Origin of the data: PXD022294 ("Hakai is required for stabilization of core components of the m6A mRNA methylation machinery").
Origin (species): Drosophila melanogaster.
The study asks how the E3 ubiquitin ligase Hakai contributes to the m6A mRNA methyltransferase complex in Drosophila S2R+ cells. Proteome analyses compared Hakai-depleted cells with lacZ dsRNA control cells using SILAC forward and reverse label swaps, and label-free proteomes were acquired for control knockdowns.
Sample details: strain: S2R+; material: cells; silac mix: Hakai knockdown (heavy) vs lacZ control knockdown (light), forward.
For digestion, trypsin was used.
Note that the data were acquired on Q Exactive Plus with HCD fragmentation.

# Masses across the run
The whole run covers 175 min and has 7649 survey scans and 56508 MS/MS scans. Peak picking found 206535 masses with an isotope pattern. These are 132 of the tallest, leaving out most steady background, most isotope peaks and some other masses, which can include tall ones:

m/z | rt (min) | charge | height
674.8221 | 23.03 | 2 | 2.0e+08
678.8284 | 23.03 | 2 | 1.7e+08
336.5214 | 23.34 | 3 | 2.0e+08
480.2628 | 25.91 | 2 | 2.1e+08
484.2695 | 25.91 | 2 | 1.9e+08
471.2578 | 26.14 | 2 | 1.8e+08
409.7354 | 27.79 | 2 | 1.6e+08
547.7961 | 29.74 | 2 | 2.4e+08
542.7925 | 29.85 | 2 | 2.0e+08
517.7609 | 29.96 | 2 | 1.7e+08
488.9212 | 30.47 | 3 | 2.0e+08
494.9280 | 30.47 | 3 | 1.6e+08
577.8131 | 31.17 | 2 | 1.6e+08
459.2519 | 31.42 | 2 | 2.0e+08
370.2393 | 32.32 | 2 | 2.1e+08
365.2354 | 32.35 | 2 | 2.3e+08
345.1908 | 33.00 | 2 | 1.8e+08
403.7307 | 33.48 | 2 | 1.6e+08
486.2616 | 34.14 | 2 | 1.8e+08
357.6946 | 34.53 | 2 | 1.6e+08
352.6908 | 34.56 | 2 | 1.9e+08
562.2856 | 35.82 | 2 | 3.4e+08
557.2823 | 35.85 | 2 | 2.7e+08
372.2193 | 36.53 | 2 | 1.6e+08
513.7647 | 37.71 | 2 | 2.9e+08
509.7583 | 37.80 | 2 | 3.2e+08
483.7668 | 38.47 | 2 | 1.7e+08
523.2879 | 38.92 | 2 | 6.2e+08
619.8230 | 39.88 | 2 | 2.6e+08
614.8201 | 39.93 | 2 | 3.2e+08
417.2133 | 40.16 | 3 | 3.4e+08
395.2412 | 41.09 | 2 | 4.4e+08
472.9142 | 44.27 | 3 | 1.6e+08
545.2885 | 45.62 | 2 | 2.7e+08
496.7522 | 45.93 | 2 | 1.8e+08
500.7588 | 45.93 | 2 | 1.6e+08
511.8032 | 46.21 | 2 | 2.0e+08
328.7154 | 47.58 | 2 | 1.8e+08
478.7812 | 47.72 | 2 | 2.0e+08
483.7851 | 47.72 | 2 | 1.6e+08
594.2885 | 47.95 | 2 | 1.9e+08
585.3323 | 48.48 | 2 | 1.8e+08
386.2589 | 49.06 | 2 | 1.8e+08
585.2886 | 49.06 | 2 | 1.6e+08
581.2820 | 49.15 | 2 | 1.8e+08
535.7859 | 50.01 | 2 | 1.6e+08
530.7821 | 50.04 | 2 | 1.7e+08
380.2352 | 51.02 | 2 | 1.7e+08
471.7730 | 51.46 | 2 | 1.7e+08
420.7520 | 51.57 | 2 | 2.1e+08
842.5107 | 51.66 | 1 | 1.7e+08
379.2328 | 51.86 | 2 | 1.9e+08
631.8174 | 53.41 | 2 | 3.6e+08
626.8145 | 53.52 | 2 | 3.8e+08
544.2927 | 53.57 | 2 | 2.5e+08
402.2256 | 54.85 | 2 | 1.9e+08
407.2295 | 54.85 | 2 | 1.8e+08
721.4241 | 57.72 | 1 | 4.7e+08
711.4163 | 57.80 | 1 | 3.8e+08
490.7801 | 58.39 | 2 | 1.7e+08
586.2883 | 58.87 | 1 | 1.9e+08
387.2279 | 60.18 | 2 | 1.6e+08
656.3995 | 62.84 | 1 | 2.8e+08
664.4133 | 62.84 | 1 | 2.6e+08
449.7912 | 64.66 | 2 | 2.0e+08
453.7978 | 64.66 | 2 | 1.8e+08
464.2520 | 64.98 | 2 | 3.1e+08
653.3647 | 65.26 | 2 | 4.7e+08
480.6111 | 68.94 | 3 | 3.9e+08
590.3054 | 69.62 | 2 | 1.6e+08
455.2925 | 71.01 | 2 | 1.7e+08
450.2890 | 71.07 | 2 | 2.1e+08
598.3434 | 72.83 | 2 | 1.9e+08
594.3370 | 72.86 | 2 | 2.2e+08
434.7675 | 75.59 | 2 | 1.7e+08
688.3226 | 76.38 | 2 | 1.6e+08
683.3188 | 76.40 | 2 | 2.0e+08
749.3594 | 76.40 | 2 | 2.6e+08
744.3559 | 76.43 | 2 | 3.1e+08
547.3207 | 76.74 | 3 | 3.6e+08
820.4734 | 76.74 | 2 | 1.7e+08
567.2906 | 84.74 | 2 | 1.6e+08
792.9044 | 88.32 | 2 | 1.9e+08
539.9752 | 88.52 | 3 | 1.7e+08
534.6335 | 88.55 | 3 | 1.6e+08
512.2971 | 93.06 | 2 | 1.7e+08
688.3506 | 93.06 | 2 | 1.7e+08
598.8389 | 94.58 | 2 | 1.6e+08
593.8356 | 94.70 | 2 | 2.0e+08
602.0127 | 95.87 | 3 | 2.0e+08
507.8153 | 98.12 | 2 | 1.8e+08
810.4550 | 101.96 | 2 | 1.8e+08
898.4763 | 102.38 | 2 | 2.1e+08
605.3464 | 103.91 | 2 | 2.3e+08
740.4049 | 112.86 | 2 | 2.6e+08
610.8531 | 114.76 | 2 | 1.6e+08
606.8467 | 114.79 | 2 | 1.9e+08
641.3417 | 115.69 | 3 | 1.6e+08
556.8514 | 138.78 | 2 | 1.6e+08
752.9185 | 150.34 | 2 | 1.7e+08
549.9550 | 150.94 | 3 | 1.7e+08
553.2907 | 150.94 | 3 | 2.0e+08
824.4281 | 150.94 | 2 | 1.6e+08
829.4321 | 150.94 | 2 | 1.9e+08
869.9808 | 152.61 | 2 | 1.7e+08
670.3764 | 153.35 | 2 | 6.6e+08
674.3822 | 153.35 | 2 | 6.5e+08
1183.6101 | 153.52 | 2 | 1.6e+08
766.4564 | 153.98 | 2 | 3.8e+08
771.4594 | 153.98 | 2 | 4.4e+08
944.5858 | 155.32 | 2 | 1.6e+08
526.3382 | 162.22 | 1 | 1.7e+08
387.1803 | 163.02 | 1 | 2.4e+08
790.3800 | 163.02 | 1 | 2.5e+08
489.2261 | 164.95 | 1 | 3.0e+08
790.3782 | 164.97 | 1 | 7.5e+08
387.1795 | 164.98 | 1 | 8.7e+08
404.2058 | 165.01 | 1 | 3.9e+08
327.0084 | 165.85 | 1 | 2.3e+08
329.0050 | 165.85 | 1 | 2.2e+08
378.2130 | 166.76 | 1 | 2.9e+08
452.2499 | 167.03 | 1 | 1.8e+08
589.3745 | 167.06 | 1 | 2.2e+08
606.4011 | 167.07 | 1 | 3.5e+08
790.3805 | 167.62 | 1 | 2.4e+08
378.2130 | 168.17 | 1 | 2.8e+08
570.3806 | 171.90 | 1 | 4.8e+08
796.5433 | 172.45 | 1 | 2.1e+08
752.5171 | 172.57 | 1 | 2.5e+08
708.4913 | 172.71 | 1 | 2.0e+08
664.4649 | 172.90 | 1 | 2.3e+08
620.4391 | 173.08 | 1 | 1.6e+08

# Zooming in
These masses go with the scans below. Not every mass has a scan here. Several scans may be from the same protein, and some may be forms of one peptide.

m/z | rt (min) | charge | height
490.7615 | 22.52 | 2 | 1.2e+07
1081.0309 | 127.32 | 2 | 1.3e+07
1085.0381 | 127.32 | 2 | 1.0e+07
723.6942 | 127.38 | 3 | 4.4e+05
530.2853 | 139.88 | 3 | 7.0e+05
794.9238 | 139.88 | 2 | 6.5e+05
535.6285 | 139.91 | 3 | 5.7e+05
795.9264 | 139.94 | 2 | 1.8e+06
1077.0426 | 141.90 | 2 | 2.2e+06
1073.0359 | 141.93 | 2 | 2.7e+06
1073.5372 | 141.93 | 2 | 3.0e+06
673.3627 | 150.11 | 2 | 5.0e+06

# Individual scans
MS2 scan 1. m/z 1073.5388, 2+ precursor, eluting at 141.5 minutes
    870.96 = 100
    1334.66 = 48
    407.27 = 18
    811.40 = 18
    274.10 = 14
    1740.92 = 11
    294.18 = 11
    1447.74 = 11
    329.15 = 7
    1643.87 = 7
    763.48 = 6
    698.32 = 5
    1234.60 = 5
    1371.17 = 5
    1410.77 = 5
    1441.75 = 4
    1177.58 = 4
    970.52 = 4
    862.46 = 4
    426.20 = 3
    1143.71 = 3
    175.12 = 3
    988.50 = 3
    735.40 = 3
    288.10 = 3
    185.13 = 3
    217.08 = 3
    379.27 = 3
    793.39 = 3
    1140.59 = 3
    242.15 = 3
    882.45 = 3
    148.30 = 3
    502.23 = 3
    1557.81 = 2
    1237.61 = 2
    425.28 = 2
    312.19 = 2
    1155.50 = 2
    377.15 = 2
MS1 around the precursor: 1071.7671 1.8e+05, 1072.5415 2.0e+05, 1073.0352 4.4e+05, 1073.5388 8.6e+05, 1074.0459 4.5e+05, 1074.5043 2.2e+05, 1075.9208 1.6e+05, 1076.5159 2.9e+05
Annotated peaks: internal LA = 185.13 | b2 = 217.08 | b3 = 274.10 | internal PPV = 294.18 | internal PPVI = 407.27 | b7 = 698.32 | b8-H2O = 793.39 | b8 = 811.40 | y16-NH3++ = 862.46 | y16++ = 870.96 | y11 = 1237.61 | y12 = 1334.66 | y13 = 1447.74 | y15 = 1643.87 | y16 = 1740.92
Proposed sequence: SEGMPPVIPNFDESLANVTK selected as M+1 [fairly high, 90%]

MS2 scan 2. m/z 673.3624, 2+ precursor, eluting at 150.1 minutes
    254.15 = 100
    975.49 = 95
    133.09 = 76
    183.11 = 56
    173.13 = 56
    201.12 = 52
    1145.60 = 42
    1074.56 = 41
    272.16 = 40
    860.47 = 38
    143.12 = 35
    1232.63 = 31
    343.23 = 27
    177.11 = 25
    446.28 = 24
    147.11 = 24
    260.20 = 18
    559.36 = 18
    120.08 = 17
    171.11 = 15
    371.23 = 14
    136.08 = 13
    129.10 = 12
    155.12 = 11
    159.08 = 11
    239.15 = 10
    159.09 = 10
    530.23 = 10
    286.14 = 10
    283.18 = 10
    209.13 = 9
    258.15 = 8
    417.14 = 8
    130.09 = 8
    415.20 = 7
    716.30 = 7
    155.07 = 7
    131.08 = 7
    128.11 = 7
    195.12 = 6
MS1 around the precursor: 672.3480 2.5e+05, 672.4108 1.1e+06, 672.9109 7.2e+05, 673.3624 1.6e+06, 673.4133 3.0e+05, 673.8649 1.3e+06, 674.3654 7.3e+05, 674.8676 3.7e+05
Annotated peaks: y1-H2O = 129.10 | y1-NH3 = 130.09 | internal SA-CO = 131.08 | internal AV-CO = 143.12 | y1 = 147.11 | internal SA = 159.08 | immonium W = 159.09 | internal AV = 171.11 | a2 = 173.13 | b2-H2O = 183.11 | b2 = 201.12 | b3-H2O = 254.15 | internal SAV = 258.15 | y2 = 260.20 | b3 = 272.16 | internal AVD = 286.14 | a4 = 343.23 | b4 = 371.23 | internal WDL = 415.20 | internal DWD = 417.14 | y3 = 446.28 | internal DWDL = 530.23 | y4 = 559.36 | y6 = 860.47 | y7 = 975.49 | y8 = 1074.56 | y9 = 1145.60 | y10 = 1232.63
Proposed sequence: LSAVDWDLWLK [high, 99%]

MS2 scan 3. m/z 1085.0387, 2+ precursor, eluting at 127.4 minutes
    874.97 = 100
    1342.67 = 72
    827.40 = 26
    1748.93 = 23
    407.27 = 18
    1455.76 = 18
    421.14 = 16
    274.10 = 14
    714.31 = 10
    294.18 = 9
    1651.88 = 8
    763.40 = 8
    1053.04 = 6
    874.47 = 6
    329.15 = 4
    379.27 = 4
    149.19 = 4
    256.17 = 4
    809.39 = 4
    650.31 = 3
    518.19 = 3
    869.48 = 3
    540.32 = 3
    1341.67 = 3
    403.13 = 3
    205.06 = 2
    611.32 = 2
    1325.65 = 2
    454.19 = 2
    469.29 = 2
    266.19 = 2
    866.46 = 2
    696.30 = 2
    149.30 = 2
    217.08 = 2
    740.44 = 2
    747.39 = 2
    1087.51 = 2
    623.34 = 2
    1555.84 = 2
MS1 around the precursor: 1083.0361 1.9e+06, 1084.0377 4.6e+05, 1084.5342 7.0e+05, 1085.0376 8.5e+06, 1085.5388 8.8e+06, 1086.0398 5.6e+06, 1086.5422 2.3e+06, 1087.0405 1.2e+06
Annotated peaks: internal GM[+15.9949] = 205.06 | b2 = 217.08 | y2 = 256.17 | b3 = 274.10 | internal PPV = 294.18 | b4-H2O = 403.13 | internal PPVI = 407.27 | b4 = 421.14 | b5-CH4SO = 454.19 | y4 = 469.29 | b5 = 518.19 | y5 = 540.32 | b7-CH4SO = 650.31 | b7-H2O = 696.30 | b7 = 714.31 | y7 = 740.44 | b8-CH4SO = 763.40 | b8-H2O = 809.39 | b8 = 827.40 | y16-NH3++ = 866.46 | y8 = 869.48 | y16++ = 874.97 | precursor-CH4SO++ = 1053.04 | y12-NH3 = 1325.65 | y12 = 1342.67 | y13 = 1455.76 | y15 = 1651.88 | y16 = 1748.93
Proposed sequence: SEGM[+15.9949]PPVIPNFDESLANVTK[+8.0142] [high, 99%]

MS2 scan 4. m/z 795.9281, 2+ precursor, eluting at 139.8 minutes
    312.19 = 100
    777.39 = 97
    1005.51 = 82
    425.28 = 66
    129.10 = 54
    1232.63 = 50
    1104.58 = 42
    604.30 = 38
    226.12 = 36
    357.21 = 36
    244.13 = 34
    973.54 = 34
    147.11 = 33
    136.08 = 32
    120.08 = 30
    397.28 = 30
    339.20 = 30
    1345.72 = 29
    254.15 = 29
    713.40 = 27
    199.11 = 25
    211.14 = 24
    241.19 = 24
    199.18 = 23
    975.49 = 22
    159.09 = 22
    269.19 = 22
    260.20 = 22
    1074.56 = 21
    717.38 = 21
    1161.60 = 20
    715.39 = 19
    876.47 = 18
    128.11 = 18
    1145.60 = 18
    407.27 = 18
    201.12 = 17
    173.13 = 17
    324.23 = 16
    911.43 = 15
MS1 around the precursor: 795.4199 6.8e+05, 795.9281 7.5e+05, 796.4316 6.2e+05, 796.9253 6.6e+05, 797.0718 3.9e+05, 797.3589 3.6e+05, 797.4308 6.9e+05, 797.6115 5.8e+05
Annotated peaks: y1-H2O = 129.10 | y1 = 147.11 | immonium W = 159.09 | b2-H2O = 226.12 | b2 = 244.13 | y2 = 260.20 | b3-H2O = 339.20 | b3 = 357.21 | y7 = 975.49 | y8 = 1074.56 | y9 = 1145.60 | y10 = 1232.63 | y11 = 1345.72
Proposed sequence: DKLSAVDWDLWLK selected as M+2 [high, 99%]

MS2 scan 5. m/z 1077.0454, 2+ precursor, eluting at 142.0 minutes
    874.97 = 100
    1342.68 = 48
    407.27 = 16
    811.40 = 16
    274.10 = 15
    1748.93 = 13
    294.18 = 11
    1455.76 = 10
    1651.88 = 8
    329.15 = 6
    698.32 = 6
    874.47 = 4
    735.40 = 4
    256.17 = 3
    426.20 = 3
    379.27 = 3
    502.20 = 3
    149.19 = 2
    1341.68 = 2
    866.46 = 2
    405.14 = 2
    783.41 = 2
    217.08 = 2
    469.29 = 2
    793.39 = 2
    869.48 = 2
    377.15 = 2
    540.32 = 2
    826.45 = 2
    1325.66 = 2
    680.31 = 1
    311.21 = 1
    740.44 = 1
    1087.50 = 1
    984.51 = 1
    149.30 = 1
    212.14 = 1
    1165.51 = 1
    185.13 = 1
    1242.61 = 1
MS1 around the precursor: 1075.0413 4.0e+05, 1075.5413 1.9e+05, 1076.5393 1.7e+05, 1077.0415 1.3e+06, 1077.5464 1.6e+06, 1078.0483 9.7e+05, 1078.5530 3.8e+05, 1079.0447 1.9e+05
Against scan 3, this peptide measures about 15.99 Da lighter. The peaks in common include that scan's y5, y7, y8, y12, y13, y15, y16 and y16++. Shifted by that mass: scan 3's b4 to 405.14, b5 to 502.20, b7 to 698.32, b8 to 811.40.
Annotated peaks: internal LA = 185.13 | b2 = 217.08 | y2 = 256.17 | b3 = 274.10 | internal PPV = 294.18 | a4 = 377.15 | b4 = 405.14 | internal PPVI = 407.27 | y4 = 469.29 | b5 = 502.20 | y5 = 540.32 | b7-H2O = 680.31 | b7 = 698.32 | y7 = 740.44 | a8 = 783.41 | b8-H2O = 793.39 | b8 = 811.40 | y15++ = 826.45 | y16-NH3++ = 866.46 | y8 = 869.48 | y16++ = 874.97 | y9 = 984.51 | y12-NH3 = 1325.66 | y12 = 1342.68 | y13 = 1455.76 | y15 = 1651.88 | y16 = 1748.93
Proposed sequence: SEGMPPVIPNFDESLANVTK[+8.0142] [high, 99%]

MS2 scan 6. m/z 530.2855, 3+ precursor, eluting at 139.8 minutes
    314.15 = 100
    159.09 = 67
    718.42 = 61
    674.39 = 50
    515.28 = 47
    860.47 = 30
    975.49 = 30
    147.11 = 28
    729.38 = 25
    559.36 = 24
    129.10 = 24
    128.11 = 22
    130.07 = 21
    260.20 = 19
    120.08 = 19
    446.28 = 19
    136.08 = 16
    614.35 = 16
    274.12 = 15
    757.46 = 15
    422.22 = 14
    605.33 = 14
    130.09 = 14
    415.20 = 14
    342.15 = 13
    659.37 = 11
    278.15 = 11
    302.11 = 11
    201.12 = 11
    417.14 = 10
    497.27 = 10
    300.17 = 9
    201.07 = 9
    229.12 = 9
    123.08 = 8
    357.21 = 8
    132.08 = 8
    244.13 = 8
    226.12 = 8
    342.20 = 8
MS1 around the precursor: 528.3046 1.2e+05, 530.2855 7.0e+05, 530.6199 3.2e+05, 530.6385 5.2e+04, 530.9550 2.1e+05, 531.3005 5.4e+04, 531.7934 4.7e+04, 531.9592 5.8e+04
Against scan 2, the neutral mass is about 243.12 Da heavier. Recurring here: that scan's y1, y2, y3, y4, y6 and y7. Moved by the same mass: that scan's b3 to 515.28 (b5 here), b4 to 614.35 (b6 here).
Annotated peaks: y1-H2O = 129.10 | y1-NH3 = 130.09 | y1 = 147.11 | immonium W = 159.09 | internal LS = 201.12 | b2-H2O = 226.12 | internal DL = 229.12 | b2 = 244.13 | y2 = 260.20 | internal DW-CO = 274.12 | internal LW = 300.17 | internal DW = 302.11 | b3 = 357.21 | internal WDL = 415.20 | internal DWD = 417.14 | y6-NH3++ = 422.22 | y3 = 446.28 | b5-H2O = 497.27 | b5 = 515.28 | y4 = 559.36 | b6 = 614.35 | y5 = 674.39 | b7 = 729.38 | y6 = 860.47 | y7 = 975.49
Proposed sequence: DKLSAVDWDLWLK [high, 99%]

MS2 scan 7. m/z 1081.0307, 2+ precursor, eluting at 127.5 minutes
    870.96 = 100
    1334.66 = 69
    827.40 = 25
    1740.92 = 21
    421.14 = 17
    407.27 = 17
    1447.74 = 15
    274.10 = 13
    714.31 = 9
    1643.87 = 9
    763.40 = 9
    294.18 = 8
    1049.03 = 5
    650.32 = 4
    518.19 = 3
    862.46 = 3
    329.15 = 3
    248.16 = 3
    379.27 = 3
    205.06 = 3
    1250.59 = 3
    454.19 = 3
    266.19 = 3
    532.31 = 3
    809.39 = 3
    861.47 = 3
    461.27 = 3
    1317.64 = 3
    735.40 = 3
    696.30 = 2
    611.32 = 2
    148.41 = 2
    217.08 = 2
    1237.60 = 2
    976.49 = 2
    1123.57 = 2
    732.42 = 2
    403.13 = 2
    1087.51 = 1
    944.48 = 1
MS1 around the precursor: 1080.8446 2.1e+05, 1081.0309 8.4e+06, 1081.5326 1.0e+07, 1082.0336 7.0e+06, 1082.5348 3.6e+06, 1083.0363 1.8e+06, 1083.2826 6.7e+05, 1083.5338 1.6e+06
Compared with scan 3, the neutral mass is about 8.02 Da lighter. Shared peaks include that scan's b2, b3, b4, b5, b7 and b8. Shifted by that mass: scan 3's y2 to 248.16, y4 to 461.27, y5 to 532.31, y7 to 732.42, y8 to 861.47.
Annotated peaks: internal GM[+15.9949] = 205.06 | b2 = 217.08 | y2 = 248.16 | b3 = 274.10 | internal PPV = 294.18 | b4-H2O = 403.13 | internal PPVI = 407.27 | b4 = 421.14 | b5-CH4SO = 454.19 | y4 = 461.27 | b5 = 518.19 | y5 = 532.31 | b7-CH4SO = 650.32 | b7-H2O = 696.30 | b7 = 714.31 | y7 = 732.42 | b8-CH4SO = 763.40 | b8-H2O = 809.39 | b8 = 827.40 | y8 = 861.47 | y16-NH3++ = 862.46 | y16++ = 870.96 | y17++ = 944.48 | y9 = 976.49 | precursor-CH4SO++ = 1049.03 | y10 = 1123.57 | y11 = 1237.60 | y12-NH3 = 1317.64 | y12 = 1334.66 | y13 = 1447.74 | y15 = 1643.87 | y16 = 1740.92
Proposed sequence: SEGM[+15.9949]PPVIPNFDESLANVTK [high, 99%]

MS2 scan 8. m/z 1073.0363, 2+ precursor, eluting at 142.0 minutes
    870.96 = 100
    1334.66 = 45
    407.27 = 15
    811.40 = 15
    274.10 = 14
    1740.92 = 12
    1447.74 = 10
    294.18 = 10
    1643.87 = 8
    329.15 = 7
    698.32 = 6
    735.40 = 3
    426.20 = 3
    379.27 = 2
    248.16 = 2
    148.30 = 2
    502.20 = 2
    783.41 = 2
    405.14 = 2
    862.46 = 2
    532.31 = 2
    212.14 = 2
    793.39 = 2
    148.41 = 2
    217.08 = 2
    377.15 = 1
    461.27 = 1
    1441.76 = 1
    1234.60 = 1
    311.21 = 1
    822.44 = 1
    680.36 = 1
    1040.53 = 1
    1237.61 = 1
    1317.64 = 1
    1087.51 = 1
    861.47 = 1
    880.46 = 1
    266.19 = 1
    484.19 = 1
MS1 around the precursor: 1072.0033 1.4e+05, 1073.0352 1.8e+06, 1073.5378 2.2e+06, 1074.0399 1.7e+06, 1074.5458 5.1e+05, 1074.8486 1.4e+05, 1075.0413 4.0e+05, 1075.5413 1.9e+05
Against scan 5, this peptide measures about 8.02 Da lighter. Recurring here: scan 5's b2, b3, b4, b5, b7 and b8. Shifted by that mass: that scan's y2 to 248.16, y4 to 461.27, y5 to 532.31, y8 to 861.47, y12 to 1334.66.
Annotated peaks: b2 = 217.08 | y2 = 248.16 | b3 = 274.10 | internal PPV = 294.18 | a4 = 377.15 | b4 = 405.14 | internal PPVI = 407.27 | y4 = 461.27 | b5-H2O = 484.19 | b5 = 502.20 | y5 = 532.31 | b7 = 698.32 | a8 = 783.41 | b8-H2O = 793.39 | b8 = 811.40 | y15++ = 822.44 | y8 = 861.47 | y16++ = 870.96 | y11 = 1237.61 | y12-NH3 = 1317.64 | y12 = 1334.66 | y13 = 1447.74 | y15 = 1643.87 | y16 = 1740.92
Proposed sequence: SEGMPPVIPNFDESLANVTK [high, 99%]

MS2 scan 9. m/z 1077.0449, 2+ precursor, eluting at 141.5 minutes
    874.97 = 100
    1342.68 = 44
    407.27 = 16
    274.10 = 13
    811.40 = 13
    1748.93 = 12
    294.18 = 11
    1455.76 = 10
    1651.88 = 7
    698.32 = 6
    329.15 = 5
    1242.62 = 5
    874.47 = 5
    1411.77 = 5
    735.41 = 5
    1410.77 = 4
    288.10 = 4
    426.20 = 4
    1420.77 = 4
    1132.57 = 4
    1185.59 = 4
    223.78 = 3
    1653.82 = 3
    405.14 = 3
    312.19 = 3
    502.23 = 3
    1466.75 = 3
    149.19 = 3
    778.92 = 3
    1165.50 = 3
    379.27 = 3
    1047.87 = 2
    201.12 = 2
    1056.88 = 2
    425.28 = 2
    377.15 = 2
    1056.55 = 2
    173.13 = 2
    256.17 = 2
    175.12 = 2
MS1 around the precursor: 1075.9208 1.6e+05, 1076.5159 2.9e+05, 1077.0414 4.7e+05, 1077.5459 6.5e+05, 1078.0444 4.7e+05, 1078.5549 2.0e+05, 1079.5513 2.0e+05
Same precursor as scan 5 and at about the same time. Recurring here: scan 5's b7, b8, y2, y12, y13, y15, y16 and y16++.
Annotated peaks: internal SL-CO = 173.13 | internal SL = 201.12 | y2 = 256.17 | b3 = 274.10 | internal PPV = 294.18 | a4 = 377.15 | b4 = 405.14 | internal PPVI = 407.27 | b7 = 698.32 | b8 = 811.40 | y16++ = 874.97 | y12 = 1342.68 | y13 = 1455.76 | y15 = 1651.88 | y16 = 1748.93
Proposed sequence: SEGMPPVIPNFDESLANVTK[+8.0142] [fairly high, 90%]

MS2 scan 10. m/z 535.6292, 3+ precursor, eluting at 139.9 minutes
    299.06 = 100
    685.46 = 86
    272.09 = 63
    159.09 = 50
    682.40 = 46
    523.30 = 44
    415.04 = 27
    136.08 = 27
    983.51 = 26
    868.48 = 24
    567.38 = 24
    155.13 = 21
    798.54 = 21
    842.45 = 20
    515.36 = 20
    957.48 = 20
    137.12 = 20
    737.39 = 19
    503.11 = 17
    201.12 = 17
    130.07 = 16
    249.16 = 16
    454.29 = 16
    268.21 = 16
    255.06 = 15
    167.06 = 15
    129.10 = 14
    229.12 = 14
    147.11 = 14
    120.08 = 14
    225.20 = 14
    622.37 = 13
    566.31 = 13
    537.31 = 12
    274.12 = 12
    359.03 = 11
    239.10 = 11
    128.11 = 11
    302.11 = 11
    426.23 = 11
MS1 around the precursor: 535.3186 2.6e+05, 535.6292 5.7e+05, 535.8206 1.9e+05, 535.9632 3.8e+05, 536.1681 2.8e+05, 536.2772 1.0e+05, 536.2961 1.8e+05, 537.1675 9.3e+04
Annotated peaks: y1-H2O = 137.12 | y1 = 155.13 | immonium W = 159.09 | y2 = 268.21 | y6-NH3++ = 426.23 | y3 = 454.29 | b5 = 523.30 | y4 = 567.38 | b6 = 622.37 | y5 = 682.40 | b7 = 737.39 | y6 = 868.48 | y7 = 983.51
Proposed sequence: DK[+8.0142]LSAVDWDLWLK[+8.0142] [high, 98%]

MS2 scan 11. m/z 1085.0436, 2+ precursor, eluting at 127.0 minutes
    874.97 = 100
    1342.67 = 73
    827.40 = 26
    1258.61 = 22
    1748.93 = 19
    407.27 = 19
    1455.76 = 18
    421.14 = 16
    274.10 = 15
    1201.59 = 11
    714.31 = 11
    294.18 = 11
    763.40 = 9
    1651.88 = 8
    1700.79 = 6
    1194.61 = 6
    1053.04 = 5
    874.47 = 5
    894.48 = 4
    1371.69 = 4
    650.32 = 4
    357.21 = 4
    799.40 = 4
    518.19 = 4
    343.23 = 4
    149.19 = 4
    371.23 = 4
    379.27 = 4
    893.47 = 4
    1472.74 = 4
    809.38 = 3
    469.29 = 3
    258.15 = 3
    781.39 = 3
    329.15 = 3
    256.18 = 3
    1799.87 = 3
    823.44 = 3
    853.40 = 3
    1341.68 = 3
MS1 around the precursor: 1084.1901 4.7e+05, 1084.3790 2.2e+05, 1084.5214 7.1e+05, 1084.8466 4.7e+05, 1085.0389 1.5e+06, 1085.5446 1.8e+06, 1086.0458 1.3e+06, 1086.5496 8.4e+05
Same precursor as scan 3 and at about the same time. Shared peaks include scan 3's b8, y2, y4, y12, y13, y15, y16 and y16++.
Annotated peaks: y2 = 256.18 | b3 = 274.10 | internal PPV = 294.18 | internal PPVI = 407.27 | b4 = 421.14 | y4 = 469.29 | b5 = 518.19 | b7-CH4SO = 650.32 | b7 = 714.31 | b8-CH4SO = 763.40 | a8 = 799.40 | b8-H2O = 809.38 | b8 = 827.40 | y16++ = 874.97 | precursor-CH4SO++ = 1053.04 | y12 = 1342.67 | y13 = 1455.76 | y15 = 1651.88 | b16 = 1700.79 | y16 = 1748.93
Proposed sequence: SEGM[+15.9949]PPVIPNFDESLANVTK[+8.0142] [fairly high, 90%]

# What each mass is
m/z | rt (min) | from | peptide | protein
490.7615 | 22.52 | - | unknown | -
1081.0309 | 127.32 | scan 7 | SEGM[+15.9949]PPVIPNFDESLANVTK | Leukotriene A(4) hydrolase (Q9VJ39)
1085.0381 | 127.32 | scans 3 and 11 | SEGM[+15.9949]PPVIPNFDESLANVTK[+8.0142] | Leukotriene A(4) hydrolase (Q9VJ39)
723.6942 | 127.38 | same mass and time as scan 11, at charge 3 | SEGM[+15.9949]PPVIPNFDESLANVTK[+8.0142] | Leukotriene A(4) hydrolase (Q9VJ39)
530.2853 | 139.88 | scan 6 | DKLSAVDWDLWLK | Leukotriene A(4) hydrolase (Q9VJ39)
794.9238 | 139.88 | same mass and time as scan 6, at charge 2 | DKLSAVDWDLWLK | Leukotriene A(4) hydrolase (Q9VJ39)
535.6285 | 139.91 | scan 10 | DK[+8.0142]LSAVDWDLWLK[+8.0142] | Leukotriene A(4) hydrolase (Q9VJ39)
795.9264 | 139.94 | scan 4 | DKLSAVDWDLWLK selected as M+2 | Leukotriene A(4) hydrolase (Q9VJ39)
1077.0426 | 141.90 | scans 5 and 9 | SEGMPPVIPNFDESLANVTK[+8.0142] | Leukotriene A(4) hydrolase (Q9VJ39)
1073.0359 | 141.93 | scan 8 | SEGMPPVIPNFDESLANVTK | Leukotriene A(4) hydrolase (Q9VJ39)
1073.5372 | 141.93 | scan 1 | SEGMPPVIPNFDESLANVTK selected as M+1 | Leukotriene A(4) hydrolase (Q9VJ39)
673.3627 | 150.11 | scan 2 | LSAVDWDLWLK | Leukotriene A(4) hydrolase (Q9VJ39)

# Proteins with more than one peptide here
- Scans 1, 2, 3, 4, 5, 6, 7, 8, 9, 10 and 11: 3 peptides of Leukotriene A(4) hydrolase (pepCG10602, Q9VJ39). These scans cover residues 509-541 of its 684 residues.